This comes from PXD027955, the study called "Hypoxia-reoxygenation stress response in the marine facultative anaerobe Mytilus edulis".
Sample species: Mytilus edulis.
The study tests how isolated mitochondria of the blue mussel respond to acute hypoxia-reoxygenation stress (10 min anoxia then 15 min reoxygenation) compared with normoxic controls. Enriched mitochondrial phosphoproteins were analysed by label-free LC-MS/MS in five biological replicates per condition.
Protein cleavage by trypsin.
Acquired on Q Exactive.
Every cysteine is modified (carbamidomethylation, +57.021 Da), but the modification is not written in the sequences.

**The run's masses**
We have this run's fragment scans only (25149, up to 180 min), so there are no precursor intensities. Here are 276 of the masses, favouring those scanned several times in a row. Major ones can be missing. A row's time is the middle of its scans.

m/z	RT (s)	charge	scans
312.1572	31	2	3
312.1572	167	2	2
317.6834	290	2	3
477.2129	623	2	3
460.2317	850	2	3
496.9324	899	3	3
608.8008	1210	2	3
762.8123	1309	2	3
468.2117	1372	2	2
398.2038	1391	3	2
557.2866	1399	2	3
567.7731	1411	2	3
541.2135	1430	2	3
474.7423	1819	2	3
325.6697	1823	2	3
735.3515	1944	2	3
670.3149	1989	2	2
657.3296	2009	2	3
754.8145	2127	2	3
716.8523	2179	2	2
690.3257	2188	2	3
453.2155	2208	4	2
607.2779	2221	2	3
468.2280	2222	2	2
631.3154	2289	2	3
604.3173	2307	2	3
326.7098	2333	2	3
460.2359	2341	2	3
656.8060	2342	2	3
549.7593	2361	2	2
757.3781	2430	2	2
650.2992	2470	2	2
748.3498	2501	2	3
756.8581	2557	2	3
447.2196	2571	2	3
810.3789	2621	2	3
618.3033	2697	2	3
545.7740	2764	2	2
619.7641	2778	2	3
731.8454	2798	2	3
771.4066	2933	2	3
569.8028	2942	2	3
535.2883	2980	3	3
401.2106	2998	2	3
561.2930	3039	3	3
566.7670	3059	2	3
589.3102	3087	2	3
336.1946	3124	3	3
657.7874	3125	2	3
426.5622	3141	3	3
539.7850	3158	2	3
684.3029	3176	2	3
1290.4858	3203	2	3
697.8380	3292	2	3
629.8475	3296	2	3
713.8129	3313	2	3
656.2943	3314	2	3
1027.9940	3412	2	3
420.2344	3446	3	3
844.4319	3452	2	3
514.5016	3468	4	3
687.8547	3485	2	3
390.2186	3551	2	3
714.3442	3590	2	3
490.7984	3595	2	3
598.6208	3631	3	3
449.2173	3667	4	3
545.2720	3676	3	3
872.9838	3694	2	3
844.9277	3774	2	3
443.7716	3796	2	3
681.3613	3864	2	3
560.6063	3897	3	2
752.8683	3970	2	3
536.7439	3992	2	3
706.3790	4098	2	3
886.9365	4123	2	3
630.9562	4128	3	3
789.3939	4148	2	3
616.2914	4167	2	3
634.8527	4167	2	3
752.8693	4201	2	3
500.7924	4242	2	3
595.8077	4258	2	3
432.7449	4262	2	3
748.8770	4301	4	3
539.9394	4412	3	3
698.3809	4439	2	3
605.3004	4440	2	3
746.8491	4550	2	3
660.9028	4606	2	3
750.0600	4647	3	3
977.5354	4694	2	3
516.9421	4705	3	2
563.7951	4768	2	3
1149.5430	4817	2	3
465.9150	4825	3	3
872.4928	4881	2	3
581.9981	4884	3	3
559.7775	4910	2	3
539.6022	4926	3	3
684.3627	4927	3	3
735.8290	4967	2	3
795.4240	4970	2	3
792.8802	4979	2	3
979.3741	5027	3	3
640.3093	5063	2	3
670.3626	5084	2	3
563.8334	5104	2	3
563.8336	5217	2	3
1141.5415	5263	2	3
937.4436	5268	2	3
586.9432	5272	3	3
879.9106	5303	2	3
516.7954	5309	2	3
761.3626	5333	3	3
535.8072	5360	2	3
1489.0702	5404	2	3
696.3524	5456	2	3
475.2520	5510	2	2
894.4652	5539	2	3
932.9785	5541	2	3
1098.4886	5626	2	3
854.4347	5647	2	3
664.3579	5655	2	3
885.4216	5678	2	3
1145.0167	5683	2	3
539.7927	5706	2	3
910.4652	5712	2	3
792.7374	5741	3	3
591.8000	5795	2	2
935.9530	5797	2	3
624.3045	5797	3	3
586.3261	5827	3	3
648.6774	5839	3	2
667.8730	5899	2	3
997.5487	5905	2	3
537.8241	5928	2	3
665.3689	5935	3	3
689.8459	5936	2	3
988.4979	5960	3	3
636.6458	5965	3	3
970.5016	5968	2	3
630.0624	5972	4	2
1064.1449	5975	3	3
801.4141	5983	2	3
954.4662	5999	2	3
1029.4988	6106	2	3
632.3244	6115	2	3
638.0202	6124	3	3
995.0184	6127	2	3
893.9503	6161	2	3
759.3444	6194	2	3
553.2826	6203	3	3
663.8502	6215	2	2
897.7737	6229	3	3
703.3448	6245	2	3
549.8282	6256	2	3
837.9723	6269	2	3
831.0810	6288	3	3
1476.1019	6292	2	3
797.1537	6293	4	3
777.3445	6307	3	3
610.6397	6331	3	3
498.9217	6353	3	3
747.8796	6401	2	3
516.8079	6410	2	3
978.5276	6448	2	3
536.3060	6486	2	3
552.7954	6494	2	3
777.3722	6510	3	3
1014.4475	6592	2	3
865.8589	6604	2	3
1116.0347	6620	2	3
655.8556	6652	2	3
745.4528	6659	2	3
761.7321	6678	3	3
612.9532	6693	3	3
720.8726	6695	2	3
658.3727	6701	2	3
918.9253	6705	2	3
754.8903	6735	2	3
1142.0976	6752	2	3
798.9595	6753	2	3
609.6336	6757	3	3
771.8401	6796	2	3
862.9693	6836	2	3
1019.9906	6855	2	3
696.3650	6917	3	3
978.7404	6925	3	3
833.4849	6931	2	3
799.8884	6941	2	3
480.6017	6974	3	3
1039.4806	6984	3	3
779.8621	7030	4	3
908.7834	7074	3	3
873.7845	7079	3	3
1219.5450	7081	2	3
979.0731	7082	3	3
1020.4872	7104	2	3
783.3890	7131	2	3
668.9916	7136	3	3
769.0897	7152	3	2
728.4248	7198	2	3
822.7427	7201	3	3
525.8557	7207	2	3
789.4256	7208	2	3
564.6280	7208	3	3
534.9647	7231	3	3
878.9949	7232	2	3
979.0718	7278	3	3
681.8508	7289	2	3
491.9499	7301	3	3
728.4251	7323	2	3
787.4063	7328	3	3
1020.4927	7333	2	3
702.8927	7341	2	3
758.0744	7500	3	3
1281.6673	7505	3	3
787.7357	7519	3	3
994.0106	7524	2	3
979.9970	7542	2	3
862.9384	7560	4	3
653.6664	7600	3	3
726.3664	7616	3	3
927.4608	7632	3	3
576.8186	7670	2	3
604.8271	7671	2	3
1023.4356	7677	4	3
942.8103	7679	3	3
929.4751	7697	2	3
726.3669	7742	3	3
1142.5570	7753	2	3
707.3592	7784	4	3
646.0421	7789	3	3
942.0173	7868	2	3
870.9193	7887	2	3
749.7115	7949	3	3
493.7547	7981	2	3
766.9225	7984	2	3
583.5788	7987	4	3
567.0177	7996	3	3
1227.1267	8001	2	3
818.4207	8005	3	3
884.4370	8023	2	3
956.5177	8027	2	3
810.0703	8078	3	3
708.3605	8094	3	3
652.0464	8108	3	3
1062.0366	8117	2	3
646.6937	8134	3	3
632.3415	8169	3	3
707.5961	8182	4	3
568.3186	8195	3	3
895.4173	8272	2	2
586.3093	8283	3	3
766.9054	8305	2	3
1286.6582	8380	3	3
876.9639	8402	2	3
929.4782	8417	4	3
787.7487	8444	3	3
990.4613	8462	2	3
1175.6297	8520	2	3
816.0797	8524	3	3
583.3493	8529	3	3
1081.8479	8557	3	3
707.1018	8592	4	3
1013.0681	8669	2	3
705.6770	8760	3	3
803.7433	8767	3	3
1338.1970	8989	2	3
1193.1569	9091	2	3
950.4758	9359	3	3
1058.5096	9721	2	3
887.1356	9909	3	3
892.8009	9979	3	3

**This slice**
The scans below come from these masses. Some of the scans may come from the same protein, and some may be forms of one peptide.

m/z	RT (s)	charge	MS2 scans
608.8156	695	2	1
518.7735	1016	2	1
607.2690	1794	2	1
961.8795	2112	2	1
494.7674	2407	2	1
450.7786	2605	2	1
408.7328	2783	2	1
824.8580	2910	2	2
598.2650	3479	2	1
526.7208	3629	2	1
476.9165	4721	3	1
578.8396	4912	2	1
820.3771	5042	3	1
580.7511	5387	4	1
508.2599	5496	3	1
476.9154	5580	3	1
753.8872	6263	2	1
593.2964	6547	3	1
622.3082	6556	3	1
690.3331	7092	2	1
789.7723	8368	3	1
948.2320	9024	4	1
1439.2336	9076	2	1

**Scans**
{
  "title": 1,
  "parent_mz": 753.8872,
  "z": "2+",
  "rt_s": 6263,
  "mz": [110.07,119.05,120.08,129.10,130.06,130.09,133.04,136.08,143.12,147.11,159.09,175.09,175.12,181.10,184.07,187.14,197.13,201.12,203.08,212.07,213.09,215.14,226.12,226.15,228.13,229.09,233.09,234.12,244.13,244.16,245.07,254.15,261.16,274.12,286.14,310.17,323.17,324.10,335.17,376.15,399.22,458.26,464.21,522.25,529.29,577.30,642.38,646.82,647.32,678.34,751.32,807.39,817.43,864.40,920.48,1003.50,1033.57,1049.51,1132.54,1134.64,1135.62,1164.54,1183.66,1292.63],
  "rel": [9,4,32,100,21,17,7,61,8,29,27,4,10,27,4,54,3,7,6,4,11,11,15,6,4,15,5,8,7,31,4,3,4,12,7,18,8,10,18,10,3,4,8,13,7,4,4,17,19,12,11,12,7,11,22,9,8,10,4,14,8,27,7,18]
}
Annotation:
147.11	y1 +K
335.17	y3 +GM
464.21	y4 +E
577.30	y5 +I
678.34	y6 +T
807.39	y7 +E
920.48	y8 +L
1049.51	y9 +E
1164.54	y10 +D
1292.63	y11 +K
646.82	y11^2
215.14	b2 +TL
458.26	b4 +KD
129.10	y1-18
130.09	y1-17
197.13	b2-18
187.14	a2
647.32	y11^2 iso1
Potential peptides:
- TLKDELETIEGMK	almost certain, 99%

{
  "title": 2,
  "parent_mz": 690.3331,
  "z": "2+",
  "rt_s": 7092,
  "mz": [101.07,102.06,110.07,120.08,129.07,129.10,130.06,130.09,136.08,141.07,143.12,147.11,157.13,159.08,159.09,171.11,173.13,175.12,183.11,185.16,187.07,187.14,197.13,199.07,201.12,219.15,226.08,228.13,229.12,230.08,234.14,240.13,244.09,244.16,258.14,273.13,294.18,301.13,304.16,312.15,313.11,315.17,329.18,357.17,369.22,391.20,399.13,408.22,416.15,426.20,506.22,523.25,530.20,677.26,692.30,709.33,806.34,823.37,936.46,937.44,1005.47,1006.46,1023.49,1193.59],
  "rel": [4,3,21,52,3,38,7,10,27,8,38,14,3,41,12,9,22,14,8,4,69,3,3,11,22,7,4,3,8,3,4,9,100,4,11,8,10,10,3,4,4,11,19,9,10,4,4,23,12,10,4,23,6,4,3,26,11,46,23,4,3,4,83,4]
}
Annotation:
147.11	y1 +K
294.18	y2 +F
408.22	y3 +N
523.25	y4 +D
709.33	y5 +W
823.37	y6 +N
936.46	y7 +I
1023.49	y8 +S
1193.59	y10 +GI
187.07	b2 +DA
244.09	b3 +G
357.17	b4 +I
129.10	y1-18
130.09	y1-17
391.20	y3-17
506.22	y4-17
692.30	y5-17
806.34	y6-17
1005.47	y8-18
1006.46	y8-17
226.08	b3-18
426.20	b5-18
159.08	a2
329.18	a4
101.07	int. AG-28
129.07	int. AG
143.12	int. GI-28
171.11	int. GI
173.13	int. IS-28
183.11	int. IS-18
201.12	int. IS
228.13	int. IN
230.08	int. DN
240.13	int. GIS-18
258.14	int. GIS
273.13	int. NW-28
301.13	int. NW
315.17	int. SIN
416.15	int. NWD
530.20	int. NWDN
120.08	F immonium
159.09	W immonium
Potential peptides:
- DAGISINWDNFK	almost certain, 99%

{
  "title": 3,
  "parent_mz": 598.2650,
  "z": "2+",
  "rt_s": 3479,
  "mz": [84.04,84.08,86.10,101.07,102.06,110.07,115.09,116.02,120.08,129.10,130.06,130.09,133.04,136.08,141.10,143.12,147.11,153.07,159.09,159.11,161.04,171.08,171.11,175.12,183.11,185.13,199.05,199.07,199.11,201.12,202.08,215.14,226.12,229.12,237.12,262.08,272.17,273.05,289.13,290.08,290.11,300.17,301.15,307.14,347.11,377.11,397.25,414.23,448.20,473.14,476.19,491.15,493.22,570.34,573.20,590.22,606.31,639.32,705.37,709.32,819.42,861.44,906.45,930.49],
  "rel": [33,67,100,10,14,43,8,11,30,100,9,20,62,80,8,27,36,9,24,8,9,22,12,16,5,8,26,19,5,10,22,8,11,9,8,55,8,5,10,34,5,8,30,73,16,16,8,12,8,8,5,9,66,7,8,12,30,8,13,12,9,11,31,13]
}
Annotation:
147.11	y1 +K
307.14	y2 +C
493.22	y3 +W
606.31	y4 +I
705.37	y5 +V
819.42	y6 +N
906.45	y7 +S
290.08	b2 +CE
377.11	b3 +S
491.15	b4 +N
590.22	b5 +V
129.10	y1-18
130.09	y1-17
289.13	y2-18
476.19	y3-17
473.14	b4-18
573.20	b5-17
133.04	a1
262.08	a2
202.08	int. SN
300.17	int. IW
301.15	int. SNV
347.11	int. WC
414.23	int. SNVI
84.04	E-18 immonium
84.08	K-17 immonium
86.10	L/I immonium
102.06	E immonium
159.09	W immonium
Potential peptides:
- CESNVIWCK	almost certain, 99%

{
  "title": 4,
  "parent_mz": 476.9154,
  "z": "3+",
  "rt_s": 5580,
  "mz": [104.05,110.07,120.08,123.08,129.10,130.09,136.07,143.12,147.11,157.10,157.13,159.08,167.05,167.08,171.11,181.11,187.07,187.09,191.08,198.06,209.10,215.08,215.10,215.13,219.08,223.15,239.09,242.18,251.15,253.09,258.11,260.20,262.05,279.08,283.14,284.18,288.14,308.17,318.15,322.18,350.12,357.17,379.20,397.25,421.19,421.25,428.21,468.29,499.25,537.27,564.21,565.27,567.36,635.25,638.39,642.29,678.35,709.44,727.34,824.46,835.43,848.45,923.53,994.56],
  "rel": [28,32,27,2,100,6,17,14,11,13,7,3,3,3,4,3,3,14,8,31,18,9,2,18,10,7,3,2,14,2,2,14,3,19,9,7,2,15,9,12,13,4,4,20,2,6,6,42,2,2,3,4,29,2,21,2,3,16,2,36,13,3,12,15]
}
Annotation:
147.11	y1 +K
260.20	y2 +L
397.25	y3 +H
468.29	y4 +A
567.36	y5 +V
284.18	y5^2
638.39	y6 +A
709.44	y7 +A
824.46	y8 +D
923.53	y9 +V
994.56	y10 +A
157.10	b2 +GV
288.14	b3 +M
130.09	y1-17
242.18	y2-18
727.34	b8-64
129.10	a2
143.12	int. AV-28
159.08	int. DA-28
171.11	int. AV
181.11	int. AH-28
187.07	int. DA
191.08	int. M[+15.9949]A-28
209.10	int. AH
215.10	int. VD
219.08	int. M[+15.9949]A
223.15	int. HL-28
251.15	int. HL
258.11	int. DAA
279.08	int. MM[+15.9949]
308.17	int. VAH
318.15	int. M[+15.9949]AV
322.18	int. AHL
350.12	int. MM[+15.9949]A
357.17	int. AVDA
379.20	int. AVAH
421.25	int. VAHL
104.05	M immonium
110.07	H immonium
Potential peptides:
- GVMM[+15.9949]AVDAAVAHLK	highly likely, 90%
- GVM[+15.9949]MAVDAAVAHLK	less likely, 5%

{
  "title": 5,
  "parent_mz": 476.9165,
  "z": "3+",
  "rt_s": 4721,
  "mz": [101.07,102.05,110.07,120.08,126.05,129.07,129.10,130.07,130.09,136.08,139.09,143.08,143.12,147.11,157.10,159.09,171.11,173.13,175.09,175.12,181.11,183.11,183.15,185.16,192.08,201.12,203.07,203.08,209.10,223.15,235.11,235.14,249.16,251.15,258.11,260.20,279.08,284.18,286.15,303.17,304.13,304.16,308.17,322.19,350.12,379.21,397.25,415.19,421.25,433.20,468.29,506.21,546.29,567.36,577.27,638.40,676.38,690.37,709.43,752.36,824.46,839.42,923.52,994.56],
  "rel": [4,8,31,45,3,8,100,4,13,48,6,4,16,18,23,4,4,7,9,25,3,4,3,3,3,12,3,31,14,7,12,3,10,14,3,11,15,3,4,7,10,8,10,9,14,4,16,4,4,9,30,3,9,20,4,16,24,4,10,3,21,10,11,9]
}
Same precursor as scan 4, but 14 min earlier. A modification may sit on another residue here, which would move the fragments between the two sites. Shared peaks include that scan's y4, y5, y5^2, y6, y7, y8, y9 and y10.
Annotation:
147.11	y1 +K
260.20	y2 +L
397.25	y3 +H
468.29	y4 +A
567.36	y5 +V
284.18	y5^2
638.40	y6 +A
709.43	y7 +A
824.46	y8 +D
923.52	y9 +V
994.56	y10 +A
157.10	b2 +GV
304.13	b3 +M[+15.9949]
506.21	b5 +MA
130.09	y1-17
139.09	b2-18
129.10	a2
143.08	int. AA
143.12	int. AV-28
171.11	int. AV
175.09	int. MA-28
181.11	int. AH-28
203.08	int. MA
209.10	int. AH
223.15	int. HL-28
251.15	int. HL
258.11	int. DAA
279.08	int. M[+15.9949]M
308.17	int. VAH
322.19	int. AHL
350.12	int. M[+15.9949]MA
379.21	int. AVAH
421.25	int. VAHL
110.07	H immonium
Potential peptides:
- GVM[+15.9949]MAVDAAVAHLK	highly likely, 90%
- GVMM[+15.9949]AVDAAVAHLK	less likely, 10%

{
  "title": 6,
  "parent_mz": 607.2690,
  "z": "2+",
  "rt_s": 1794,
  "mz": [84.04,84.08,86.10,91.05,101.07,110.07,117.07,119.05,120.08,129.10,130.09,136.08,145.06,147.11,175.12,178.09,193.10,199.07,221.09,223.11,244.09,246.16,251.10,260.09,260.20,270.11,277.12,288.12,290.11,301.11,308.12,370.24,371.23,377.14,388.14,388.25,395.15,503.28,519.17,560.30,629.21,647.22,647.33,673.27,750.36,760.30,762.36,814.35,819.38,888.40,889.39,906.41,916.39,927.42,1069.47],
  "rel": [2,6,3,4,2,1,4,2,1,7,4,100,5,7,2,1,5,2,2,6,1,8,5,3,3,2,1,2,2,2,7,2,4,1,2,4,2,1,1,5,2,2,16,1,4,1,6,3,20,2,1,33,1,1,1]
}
Annotation:
147.11	y1 +K
260.20	y2 +L
388.25	y3 +Q
503.28	y4 +D
560.30	y5 +G
647.33	y6 +S
762.36	y7 +D
819.38	y8 +G
906.41	y9 +S
1069.47	y10 +Y
145.06	b2 +SG
308.12	b3 +Y
395.15	b4 +S
129.10	y1-18
130.09	y1-17
370.24	y3-18
371.23	y3-17
888.40	y9-18
889.39	y9-17
290.11	b3-18
377.14	b4-18
117.07	a2
193.10	int. GY-28
221.09	int. GY
223.11	int. YS-28
244.09	int. DQ
251.10	int. YS
260.09	int. SGD
301.11	int. GDQ
388.14	int. SGDQ
84.04	Q-17 immonium
84.08	K-17 immonium
86.10	L/I immonium
101.07	Q immonium
136.08	Y immonium
Potential peptides:
- SGYSGDSGDQLK	almost certain, 99%

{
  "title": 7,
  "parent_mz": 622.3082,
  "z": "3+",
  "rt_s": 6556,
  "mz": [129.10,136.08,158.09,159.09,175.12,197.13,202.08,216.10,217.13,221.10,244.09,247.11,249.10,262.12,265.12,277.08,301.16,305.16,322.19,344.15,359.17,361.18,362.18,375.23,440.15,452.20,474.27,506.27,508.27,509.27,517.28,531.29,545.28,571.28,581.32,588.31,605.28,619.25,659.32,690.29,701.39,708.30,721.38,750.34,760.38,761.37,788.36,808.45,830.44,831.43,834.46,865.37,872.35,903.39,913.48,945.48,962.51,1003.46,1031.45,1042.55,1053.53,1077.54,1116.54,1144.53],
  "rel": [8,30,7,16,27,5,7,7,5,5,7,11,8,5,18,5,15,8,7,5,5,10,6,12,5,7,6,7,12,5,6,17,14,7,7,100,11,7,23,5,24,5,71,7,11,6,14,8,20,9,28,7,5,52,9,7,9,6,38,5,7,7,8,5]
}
Annotation:
175.12	y1 +R
322.19	y2 +F
721.38	y5 +VNW
834.46	y6 +I
962.51	y7 +Q
1077.54	y8 +D
301.16	b3 +SGR
545.28	b5 +PF
659.32	b6 +N
788.36	b7 +E
903.39	b8 +D
452.20	b8^2
1031.45	b9 +Q
1144.53	b10 +I
158.09	y1-17
305.16	y2-17
605.28	y4-17
945.48	y7-17
517.28	a5
760.38	a7
1003.46	a9
1116.54	a10
216.10	int. NE-28
244.09	int. NE
262.12	int. FN
359.17	int. PFN
159.09	W immonium
Potential peptides:
- SGRPFNEDQIVNWFR	almost certain, 99%
Probable co-eluting peptide: EYFNTAYM[+15.9949]ELGGLGER (3+), giving y3 361.18, y4 474.27, y5 531.29, y6 588.31, y7 701.39, y8 830.44

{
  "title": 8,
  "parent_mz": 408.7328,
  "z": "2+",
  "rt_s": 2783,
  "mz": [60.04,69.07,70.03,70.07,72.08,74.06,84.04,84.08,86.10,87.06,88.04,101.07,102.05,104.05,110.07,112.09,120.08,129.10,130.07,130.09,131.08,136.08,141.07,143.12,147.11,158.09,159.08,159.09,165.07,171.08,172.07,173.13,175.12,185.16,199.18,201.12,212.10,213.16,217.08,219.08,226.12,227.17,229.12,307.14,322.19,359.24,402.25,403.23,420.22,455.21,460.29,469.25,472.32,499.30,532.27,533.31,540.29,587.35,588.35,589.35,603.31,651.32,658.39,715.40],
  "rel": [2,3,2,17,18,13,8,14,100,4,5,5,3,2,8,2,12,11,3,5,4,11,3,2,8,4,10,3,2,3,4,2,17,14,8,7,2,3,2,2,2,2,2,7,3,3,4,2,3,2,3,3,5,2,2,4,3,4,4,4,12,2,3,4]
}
Annotation:
175.12	y1 +R
359.24	y3 +LA
472.32	y4 +I
587.35	y5 +D
658.39	y6 +A
715.40	y7 +G
159.08	b2 +TG
158.09	y1-17
141.07	b2-18
212.10	b3-18
74.06	a1
131.08	a2
86.10	L/I immonium
88.04	D immonium
112.09	R-17 immonium
Potential peptides:
- TGADILAR	almost certain, 99%

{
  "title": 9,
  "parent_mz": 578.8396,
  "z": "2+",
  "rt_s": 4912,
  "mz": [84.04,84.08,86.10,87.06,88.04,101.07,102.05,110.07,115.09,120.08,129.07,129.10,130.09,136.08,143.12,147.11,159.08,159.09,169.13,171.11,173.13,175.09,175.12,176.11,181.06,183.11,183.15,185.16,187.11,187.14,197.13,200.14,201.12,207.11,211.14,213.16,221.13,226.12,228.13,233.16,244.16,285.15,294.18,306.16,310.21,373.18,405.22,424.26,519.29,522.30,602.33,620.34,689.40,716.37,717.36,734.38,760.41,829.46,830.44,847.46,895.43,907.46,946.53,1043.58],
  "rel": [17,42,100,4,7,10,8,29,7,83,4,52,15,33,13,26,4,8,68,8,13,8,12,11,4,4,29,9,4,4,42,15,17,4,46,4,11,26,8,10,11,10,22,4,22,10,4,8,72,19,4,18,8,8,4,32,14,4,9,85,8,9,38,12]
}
Annotation:
147.11	y1 +K
294.18	y2 +F
519.29	y4 +PQ
620.34	y5 +T
734.38	y6 +N
847.46	y7 +L
946.53	y8 +V
1043.58	y9 +P
522.30	y9^2
211.14	b2 +LP
310.21	b3 +V
129.10	y1-18
130.09	y1-17
405.22	y3-17
602.33	y5-18
716.37	y6-18
717.36	y6-17
830.44	y7-17
183.15	a2
169.13	int. PV-28
185.16	int. VL-28
197.13	int. PV
200.14	int. LN-28
213.16	int. VL
226.12	int. PQ
228.13	int. LN
373.18	int. PQF
424.26	int. PVLN
84.04	Q-17 immonium
84.08	K-17 immonium
86.10	L/I immonium
87.06	N immonium
101.07	Q immonium
120.08	F immonium
Potential peptides:
- LPVLNTPQFK	almost certain, 99%

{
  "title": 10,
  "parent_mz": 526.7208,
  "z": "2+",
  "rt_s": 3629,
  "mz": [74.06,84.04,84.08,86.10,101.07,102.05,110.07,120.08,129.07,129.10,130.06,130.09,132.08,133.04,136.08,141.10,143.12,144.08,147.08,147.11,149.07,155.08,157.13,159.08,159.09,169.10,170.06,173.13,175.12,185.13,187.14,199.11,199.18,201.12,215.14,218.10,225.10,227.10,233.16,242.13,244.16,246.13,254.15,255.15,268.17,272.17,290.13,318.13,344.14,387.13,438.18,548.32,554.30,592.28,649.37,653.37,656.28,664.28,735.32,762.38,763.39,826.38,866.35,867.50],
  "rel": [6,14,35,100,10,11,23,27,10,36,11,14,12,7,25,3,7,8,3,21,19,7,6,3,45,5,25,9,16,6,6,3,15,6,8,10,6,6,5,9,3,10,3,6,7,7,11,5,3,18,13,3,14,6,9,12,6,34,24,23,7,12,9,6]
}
Annotation:
147.11	y1 +K
438.18	y3 +CM
664.28	y5 +PE
735.32	y6 +A
866.35	y7 +M
318.13	b2 +WM
129.10	y1-18
130.09	y1-17
290.13	a2
387.13	int. PEC
84.04	E-18 immonium
84.08	K-17 immonium
102.05	E immonium
133.04	C(cam) immonium
159.09	W immonium
Potential peptides:
- WMAPECMK	almost certain, 99%

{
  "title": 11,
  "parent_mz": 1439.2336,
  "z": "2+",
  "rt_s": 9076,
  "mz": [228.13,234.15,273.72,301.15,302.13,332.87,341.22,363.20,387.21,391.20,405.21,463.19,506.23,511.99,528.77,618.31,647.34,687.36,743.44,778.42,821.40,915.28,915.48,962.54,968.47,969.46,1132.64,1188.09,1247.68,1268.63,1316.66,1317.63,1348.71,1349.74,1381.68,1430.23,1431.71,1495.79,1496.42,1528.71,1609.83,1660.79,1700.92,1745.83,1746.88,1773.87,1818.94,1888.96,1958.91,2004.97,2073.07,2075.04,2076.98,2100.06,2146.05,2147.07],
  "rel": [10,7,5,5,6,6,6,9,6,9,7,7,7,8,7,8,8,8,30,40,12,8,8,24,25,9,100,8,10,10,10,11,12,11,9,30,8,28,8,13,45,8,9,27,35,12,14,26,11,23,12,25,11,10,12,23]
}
Annotation: nothing assigned
Potential peptides: no reliable match

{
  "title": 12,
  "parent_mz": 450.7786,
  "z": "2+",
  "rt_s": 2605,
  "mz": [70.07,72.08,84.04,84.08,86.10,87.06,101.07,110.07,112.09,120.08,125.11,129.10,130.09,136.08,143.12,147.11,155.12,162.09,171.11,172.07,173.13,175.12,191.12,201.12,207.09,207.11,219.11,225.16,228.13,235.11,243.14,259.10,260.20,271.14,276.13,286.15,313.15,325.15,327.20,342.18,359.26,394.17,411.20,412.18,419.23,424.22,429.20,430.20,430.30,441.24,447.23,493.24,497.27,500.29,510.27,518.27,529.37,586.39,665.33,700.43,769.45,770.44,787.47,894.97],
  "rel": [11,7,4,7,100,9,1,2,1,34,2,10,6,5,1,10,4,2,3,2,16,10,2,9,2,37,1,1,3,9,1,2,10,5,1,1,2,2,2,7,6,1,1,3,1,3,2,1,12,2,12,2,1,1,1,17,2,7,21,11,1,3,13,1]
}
Annotation:
147.11	y1 +K
260.20	y2 +L
359.26	y3 +V
430.30	y4 +A
529.37	y5 +V
586.39	y6 +G
700.43	y7 +N
787.47	y8 +S
201.12	b2 +LS
129.10	y1-18
130.09	y1-17
770.44	y8-17
173.13	a2
143.12	int. VA-28
171.11	int. VA
172.07	int. NG
228.13	int. GVA
259.10	int. SNG
271.14	int. NGV
327.20	int. GVAV
342.18	int. NGVA
72.08	V immonium
84.08	K-17 immonium
86.10	L/I immonium
87.06	N immonium
Potential peptides:
- LSNGVAVLK	almost certain, 99%

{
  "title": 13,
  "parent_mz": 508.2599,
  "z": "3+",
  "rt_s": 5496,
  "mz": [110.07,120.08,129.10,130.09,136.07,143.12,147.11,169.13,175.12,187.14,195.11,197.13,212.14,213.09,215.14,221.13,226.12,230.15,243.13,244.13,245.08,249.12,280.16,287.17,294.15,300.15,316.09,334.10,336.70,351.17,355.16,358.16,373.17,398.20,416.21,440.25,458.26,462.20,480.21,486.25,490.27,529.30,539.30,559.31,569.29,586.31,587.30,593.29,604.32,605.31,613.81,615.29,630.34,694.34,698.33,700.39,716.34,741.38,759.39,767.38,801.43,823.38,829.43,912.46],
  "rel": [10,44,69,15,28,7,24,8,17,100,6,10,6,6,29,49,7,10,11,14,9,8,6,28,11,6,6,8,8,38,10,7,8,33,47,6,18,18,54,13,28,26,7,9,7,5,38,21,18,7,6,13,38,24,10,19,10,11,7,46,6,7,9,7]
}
Relative to scan 1, the neutral mass is about 16.00 Da heavier. The peaks in common include that scan's b2, b4 and y1. Shifted by that mass: that scan's y3 to 351.17, y4 to 480.21, y5 to 593.29, y6 to 694.34, y7 to 823.38.
Annotation:
147.11	y1 +K
294.15	y2 +M[+15.9949]
351.17	y3 +G
480.21	y4 +E
593.29	y5 +I
694.34	y6 +T
823.38	y7 +E
215.14	b2 +TL
458.26	b4 +KD
587.30	b5 +E
700.39	b6 +L
829.43	b7 +E
129.10	y1-18
130.09	y1-17
230.15	y2-64
287.17	y3-64
416.21	y4-64
462.20	y4-18
529.30	y5-64
630.34	y6-64
759.39	y7-64
197.13	b2-18
440.25	b4-18
569.29	b5-18
912.46	b8-18
187.14	a2
559.31	a5
801.43	a7
300.15	int. IEG
316.09	int. EGM[+15.9949]-18
334.10	int. EGM[+15.9949]
355.16	int. KDE-18
358.16	int. DEL
373.17	int. KDE
486.25	int. LKDE
Potential peptides:
- TLKDELETIEGM[+15.9949]K	almost certain, 99%

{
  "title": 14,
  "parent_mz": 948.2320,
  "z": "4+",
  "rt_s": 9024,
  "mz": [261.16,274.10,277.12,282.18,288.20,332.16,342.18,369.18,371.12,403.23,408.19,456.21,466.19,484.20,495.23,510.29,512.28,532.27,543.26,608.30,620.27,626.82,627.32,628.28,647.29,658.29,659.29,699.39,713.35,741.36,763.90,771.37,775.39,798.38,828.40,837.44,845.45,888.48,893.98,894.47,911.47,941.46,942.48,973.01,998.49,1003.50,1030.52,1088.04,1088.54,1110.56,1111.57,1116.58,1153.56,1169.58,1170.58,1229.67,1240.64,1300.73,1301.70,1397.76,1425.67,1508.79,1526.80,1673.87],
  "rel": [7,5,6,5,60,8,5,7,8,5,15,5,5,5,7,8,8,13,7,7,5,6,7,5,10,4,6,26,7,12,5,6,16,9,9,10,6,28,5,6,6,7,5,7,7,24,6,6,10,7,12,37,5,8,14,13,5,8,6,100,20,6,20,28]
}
Annotation: nothing assigned
Potential peptides: no reliable match

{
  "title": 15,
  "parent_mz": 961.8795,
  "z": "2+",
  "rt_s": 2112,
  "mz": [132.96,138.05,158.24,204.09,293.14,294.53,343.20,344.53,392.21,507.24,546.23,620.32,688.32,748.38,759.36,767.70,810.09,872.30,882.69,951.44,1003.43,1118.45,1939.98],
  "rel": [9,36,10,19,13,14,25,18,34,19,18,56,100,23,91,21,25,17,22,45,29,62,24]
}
Annotation:
688.32	y6
759.36	y7 +A
1003.43	y9 +ED
1118.45	y10 +D
Potential peptides:
- QTDTDNEDEDAPEEASR at M+1	highly likely, 85%

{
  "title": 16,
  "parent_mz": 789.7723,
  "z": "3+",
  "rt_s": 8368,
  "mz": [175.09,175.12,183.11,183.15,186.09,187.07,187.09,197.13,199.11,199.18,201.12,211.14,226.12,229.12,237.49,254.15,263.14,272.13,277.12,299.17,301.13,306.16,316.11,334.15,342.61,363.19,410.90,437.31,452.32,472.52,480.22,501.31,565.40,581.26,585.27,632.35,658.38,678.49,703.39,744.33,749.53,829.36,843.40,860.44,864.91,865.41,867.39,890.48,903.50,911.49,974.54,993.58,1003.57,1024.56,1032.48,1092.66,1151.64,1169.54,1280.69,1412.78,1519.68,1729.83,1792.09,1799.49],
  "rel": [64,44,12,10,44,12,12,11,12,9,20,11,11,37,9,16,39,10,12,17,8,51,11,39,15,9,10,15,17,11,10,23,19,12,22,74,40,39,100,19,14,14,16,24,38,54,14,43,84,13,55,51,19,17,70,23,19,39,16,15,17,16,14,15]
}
Annotation:
175.12	y1 +R
501.31	y4 +VLN
632.35	y5 +M
703.39	y6 +A
903.50	y8 +LS
974.54	y9 +A
452.32	b4
565.40	b5 +I
678.49	b6 +I
749.53	b7 +A
993.58	b9 +ED
1092.66	b10 +V
272.13	y2-17
316.11	int. AED
437.31	int. PLLI
Potential peptides:
- KPLLIIAEDVDGEALSAMVLNR	almost certain, 99%

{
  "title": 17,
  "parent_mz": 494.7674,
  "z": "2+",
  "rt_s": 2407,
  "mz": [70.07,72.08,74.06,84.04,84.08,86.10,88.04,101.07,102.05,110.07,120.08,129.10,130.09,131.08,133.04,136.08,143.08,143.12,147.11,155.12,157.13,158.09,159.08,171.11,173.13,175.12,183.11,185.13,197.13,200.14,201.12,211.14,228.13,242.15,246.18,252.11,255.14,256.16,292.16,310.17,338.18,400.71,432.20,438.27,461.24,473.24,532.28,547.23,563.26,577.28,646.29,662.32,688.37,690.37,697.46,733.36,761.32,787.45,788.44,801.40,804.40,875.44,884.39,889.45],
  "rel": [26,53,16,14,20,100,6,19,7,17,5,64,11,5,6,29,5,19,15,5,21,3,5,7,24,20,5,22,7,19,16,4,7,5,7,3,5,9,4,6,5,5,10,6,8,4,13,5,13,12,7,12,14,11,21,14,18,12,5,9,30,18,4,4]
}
Annotation:
175.12	y1 +R
563.26	y4 +CVE
662.32	y5 +V
733.36	y6 +A
804.40	y7 +A
875.44	y8 +A
185.13	b2 +IA
256.16	b3 +A
158.09	y1-17
157.13	a2
242.15	int. AAV
72.08	V immonium
84.04	E-18 immonium
86.10	L/I immonium
102.05	E immonium
133.04	C(cam) immonium
Potential peptides:
- IAAAVCVER	almost certain, 99%

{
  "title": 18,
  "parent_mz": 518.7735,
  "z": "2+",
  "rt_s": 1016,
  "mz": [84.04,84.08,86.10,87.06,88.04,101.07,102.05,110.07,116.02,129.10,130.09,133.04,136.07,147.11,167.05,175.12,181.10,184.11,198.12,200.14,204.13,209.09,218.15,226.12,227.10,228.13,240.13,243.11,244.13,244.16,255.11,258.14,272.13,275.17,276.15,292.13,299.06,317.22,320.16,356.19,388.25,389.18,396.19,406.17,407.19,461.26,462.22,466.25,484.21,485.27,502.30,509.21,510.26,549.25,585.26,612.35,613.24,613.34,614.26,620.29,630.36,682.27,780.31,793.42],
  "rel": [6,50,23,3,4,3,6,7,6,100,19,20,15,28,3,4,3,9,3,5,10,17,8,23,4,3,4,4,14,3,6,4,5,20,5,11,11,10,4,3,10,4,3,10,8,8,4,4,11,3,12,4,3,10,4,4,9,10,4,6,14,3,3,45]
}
Annotation:
147.11	y1 +K
218.15	y2 +A
275.17	y3 +G
388.25	y4 +I
502.30	y5 +N
630.36	y6 +Q
793.42	y7 +Y
461.26	y8^2 +K
244.13	b2 +DK
407.19	b3 +Y
129.10	y1-18
130.09	y1-17
200.14	y2-18
258.14	y3-17
485.27	y5-17
226.12	b2-18
227.10	b2-17
389.18	b3-18
88.04	a1
510.26	p-17^2
228.13	int. NI
243.11	int. QN
292.13	int. YQ
356.19	int. QNI
406.17	int. YQN
84.04	Q-17 immonium
84.08	K-17 immonium
86.10	L/I immonium
87.06	N immonium
101.07	Q immonium
136.07	Y immonium
Potential peptides:
- DKYQNIGAK	almost certain, 99%

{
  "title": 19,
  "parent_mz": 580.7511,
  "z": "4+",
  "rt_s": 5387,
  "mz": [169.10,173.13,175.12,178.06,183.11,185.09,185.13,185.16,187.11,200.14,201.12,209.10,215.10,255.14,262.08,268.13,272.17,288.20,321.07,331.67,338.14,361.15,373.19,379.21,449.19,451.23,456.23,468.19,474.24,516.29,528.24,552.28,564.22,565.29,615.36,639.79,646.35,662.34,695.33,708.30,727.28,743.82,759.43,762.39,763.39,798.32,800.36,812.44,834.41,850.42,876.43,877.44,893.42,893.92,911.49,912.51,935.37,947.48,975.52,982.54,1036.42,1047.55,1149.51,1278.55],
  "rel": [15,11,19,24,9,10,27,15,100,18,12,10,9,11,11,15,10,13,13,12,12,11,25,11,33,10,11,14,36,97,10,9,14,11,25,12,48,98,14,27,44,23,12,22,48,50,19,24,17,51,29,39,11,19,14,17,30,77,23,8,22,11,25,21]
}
Annotation:
175.12	y1 +R
449.19	y3 +NC
564.22	y4 +D
727.28	y5 +Y
798.32	y6 +A
935.37	y7 +H
468.19	y7^2
1036.42	y8 +T
1149.51	y9 +L
1278.55	y10 +E
708.30	y11^2 +H
743.82	y12^2 +A
800.36	y13^2 +L
893.42	y15^2 +SV
215.10	b2 +DV
187.11	a2
338.14	int. AHE
451.23	int. LAHE
893.92	y15^2 iso1
Potential peptides:
- DVCCSVLAHELTHAYDNCR	almost certain, 99%

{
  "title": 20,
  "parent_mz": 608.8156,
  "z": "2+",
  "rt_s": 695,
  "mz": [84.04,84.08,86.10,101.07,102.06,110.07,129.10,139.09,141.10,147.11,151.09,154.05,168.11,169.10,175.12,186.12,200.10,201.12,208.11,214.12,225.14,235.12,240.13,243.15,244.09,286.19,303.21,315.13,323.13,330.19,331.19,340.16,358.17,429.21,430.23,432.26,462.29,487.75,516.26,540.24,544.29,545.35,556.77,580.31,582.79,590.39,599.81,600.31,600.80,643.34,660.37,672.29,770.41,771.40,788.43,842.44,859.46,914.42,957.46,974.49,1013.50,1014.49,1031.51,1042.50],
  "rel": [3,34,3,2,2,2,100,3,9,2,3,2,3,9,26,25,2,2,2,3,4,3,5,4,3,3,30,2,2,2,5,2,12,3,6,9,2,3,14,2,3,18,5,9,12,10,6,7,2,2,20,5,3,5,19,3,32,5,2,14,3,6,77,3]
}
Annotation:
175.12	y1 +R
303.21	y2 +K
432.26	y3 +E
660.37	y5 +DI
788.43	y6 +Q
859.46	y7 +A
430.23	y7^2
974.49	y8 +D
487.75	y8^2
1031.51	y9 +G
516.26	y9^2
580.31	y10^2 +K
186.12	b2 +GK
243.15	b3 +G
358.17	b4 +D
429.21	b5 +A
672.29	b7 +QD
914.42	b9 +IE
286.19	y2-17
643.34	y5-17
770.41	y6-18
771.40	y6-17
842.44	y7-17
957.46	y8-17
1013.50	y9-18
1014.49	y9-17
168.11	b2-18
169.10	b2-17
225.14	b3-18
340.16	b4-18
540.24	b6-17
599.81	p-18^2
600.31	p-17^2
200.10	int. AQ
244.09	int. QD
315.13	int. DAQ
84.04	E-18 immonium
84.08	K-17 immonium
86.10	L/I immonium
101.07	Q immonium
102.06	E immonium
Potential peptides:
- GKGDAQDIEKR	almost certain, 99%

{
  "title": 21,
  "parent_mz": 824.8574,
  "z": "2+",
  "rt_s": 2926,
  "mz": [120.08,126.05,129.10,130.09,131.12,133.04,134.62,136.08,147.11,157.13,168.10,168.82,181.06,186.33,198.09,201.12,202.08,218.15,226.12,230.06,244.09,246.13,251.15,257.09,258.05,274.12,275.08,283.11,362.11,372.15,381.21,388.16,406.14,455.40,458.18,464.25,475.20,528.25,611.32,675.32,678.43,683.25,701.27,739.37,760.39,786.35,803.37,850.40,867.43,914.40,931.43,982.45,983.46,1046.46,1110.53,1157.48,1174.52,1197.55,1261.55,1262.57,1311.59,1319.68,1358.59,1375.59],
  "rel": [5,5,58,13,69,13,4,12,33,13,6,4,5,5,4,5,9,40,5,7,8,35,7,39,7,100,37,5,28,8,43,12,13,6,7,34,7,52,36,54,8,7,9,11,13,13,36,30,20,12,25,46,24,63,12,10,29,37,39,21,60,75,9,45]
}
Annotation:
147.11	y1 +K
218.15	y2 +A
381.21	y3 +Y
528.25	y4 +M[+15.9949]
675.32	y5 +F
803.37	y6 +Q
931.43	y7 +Q
1046.46	y8 +D
1174.52	y9 +Q
1261.55	y10 +S
1375.59	y11 +N
274.12	b2 +LC
388.16	b3 +N
475.20	b4 +S
129.10	y1-18
130.09	y1-17
201.12	y2-17
464.25	y4-64
611.32	y5-64
786.35	y6-17
867.43	y7-64
914.40	y7-17
1157.48	y9-17
1197.55	y10-64
1311.59	y11-64
246.13	a2
202.08	int. NS
244.09	int. QD
275.08	int. CN
362.11	int. CNS
372.15	int. QDQ
120.08	F immonium
133.04	C(cam) immonium
136.08	Y immonium
Potential peptides:
- LCNSQDQQFM[+15.9949]YAK	almost certain, 99%

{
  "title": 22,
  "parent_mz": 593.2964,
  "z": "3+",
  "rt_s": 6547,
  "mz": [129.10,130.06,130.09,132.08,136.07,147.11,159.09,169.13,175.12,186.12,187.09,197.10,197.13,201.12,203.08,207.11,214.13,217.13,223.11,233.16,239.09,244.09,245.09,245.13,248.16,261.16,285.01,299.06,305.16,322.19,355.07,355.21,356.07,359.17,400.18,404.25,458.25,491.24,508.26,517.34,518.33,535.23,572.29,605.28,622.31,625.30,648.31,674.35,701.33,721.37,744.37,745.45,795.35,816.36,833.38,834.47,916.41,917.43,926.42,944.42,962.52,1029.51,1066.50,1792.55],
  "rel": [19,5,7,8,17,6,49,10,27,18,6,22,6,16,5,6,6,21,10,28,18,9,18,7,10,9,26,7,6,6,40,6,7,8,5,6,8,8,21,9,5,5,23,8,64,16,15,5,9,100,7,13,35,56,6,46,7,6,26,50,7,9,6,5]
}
Compared with scan 7, this peptide measures about 87.04 Da lighter. Shared peaks include that scan's y1, y2, y5, y6 and y7. Shifted by that mass: scan 7's b5 to 458.25 (b4 here), b6 to 572.29 (b5 here), b7 to 701.33 (b6 here), b8 to 816.36 (b7 here), b9 to 944.42 (b8 here).
Annotation:
175.12	y1 +R
322.19	y2 +F
508.26	y3 +W
622.31	y4 +N
721.37	y5 +V
834.47	y6 +I
962.52	y7 +Q
458.25	b4
572.29	b5 +N
701.33	b6 +E
816.36	b7 +D
944.42	b8 +Q
305.16	y2-17
605.28	y4-17
197.10	b2-17
217.13	int. PF-28
244.09	int. NE
245.13	int. PF
359.17	int. PFN
159.09	W immonium
Potential peptides:
- GRPFNEDQIVNWFR	almost certain, 99%

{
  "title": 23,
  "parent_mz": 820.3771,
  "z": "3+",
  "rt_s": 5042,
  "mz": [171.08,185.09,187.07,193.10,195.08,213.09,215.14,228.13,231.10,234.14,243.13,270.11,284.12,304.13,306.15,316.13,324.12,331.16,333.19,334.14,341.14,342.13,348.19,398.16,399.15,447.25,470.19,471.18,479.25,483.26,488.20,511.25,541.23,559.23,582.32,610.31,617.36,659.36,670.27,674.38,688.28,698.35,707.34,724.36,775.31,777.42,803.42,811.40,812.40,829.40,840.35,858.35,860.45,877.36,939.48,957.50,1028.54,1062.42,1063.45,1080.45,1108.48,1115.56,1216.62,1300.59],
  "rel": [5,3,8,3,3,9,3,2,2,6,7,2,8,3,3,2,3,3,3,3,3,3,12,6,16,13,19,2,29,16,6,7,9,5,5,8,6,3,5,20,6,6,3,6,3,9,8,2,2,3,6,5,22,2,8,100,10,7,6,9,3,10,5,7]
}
Annotation:
234.14	y2 +SK
348.19	y3 +N
447.25	y4 +V
617.36	y6 +GI
674.38	y7 +G
803.42	y8 +E
860.45	y9 +G
957.50	y10 +P
479.25	y10^2
1028.54	y11 +A
1115.56	y12 +S
1216.62	y13 +T
231.10	b2 +ET
488.20	b5 +EGA
559.23	b6 +A
688.28	b7 +E
775.31	b8 +S
1080.45	b11 +TFG
331.16	y3-17
939.48	y10-18
213.09	b2-18
342.13	b3-18
399.15	b4-18
470.19	b5-18
541.23	b6-18
670.27	b7-18
858.35	b9-18
1062.42	b11-18
187.07	int. EG
228.13	int. GGI
284.12	int. PGE
306.15	int. TFG
341.14	int. PGEG
398.16	int. PGEGG
511.25	int. PGEGGI
Potential peptides:
- ETEGAAESTFGYTSAPGEGGIVNSK	almost certain, 99%

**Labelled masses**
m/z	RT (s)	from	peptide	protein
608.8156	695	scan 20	GKGDAQDIEKR	Heat shock protein 60 (A0A8S3QF81)
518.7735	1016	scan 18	DKYQNIGAK	Heat shock protein 60 (A0A8S3QF81)
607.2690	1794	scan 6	SGYSGDSGDQLK	Mitochondrial inner membrane protease ATP23 (A0A8S3RN14)
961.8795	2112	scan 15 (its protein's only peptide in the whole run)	QTDTDNEDEDAPEEASR at M+1	GPI-anchor transamidase component GPAA1 (A0A8S3S402) (rests on one peptide)
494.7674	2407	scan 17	IAAAVCVER	Large ribosomal subunit protein mL46 (A0A8S3QBV8)
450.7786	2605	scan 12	LSNGVAVLK	Heat shock protein 60 (A0A8S3QF81)
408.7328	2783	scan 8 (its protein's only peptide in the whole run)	TGADILAR	DUF885 domain-containing protein (A0A8S3PLY4) (rests on one peptide)
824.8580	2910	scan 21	LCNSQDQQFM[+15.9949]YAK	Phospholipid scramblase (A0A8S3S5J4)
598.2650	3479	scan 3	CESNVIWCK	Mitochondrial inner membrane protease ATP23 (A0A8S3RN14)
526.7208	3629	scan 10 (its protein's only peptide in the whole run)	WMAPECMK	Receptor protein-tyrosine kinase (A0A8S3SJU0) (rests on one peptide)
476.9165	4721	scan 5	GVM[+15.9949]MAVDAAVAHLK (site uncertain)	Heat shock protein 60 (A0A8S3QF81)
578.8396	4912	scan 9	LPVLNTPQFK	COP9 signalosome complex subunit 6 (A0A8S3T1L2)
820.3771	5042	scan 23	ETEGAAESTFGYTSAPGEGGIVNSK	SSR2 (A0A8S3Q078)
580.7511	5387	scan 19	DVCCSVLAHELTHAYDNCR	Mitochondrial inner membrane protease ATP23 (A0A8S3RN14)
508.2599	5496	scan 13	TLKDELETIEGM[+15.9949]K	Heat shock protein 60 (A0A8S3QF81)
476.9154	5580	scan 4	GVMM[+15.9949]AVDAAVAHLK (site uncertain)	Heat shock protein 60 (A0A8S3QF81)
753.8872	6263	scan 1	TLKDELETIEGMK	Heat shock protein 60 (A0A8S3QF81)
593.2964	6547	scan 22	GRPFNEDQIVNWFR	non-specific serine/threonine protein kinase (A0A8S3R7B0)
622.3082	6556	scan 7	SGRPFNEDQIVNWFR	non-specific serine/threonine protein kinase (A0A8S3R7B0)
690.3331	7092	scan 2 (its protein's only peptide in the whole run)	DAGISINWDNFK	Lysosomal protein NCU-G1 (A0A8S3T7Z5) (rests on one peptide)
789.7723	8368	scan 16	KPLLIIAEDVDGEALSAMVLNR	Heat shock protein 60 (A0A8S3QF81)
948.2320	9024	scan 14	unknown	-
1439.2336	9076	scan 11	unknown	-

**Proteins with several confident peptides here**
- Scans 1, 4, 5, 12, 13, 16, 18 and 20: 6 peptides of Heat shock protein 60 (MEDL_10529, A0A8S3QF81). These scans cover residues 111-119, 166-179, 229-241, 292-313, 383-393 and 420-428 of its 602 residues.
- Scans 3, 6 and 19: 3 peptides of Mitochondrial inner membrane protease ATP23 (MEDL_23764, A0A8S3RN14). These scans cover residues 62-82 and 139-157 of its 270 residues.
- Scans 7 and 22: 2 peptides of non-specific serine/threonine protein kinase (MEDL_17241, A0A8S3R7B0). These scans cover residues 103-117 of its 465 residues.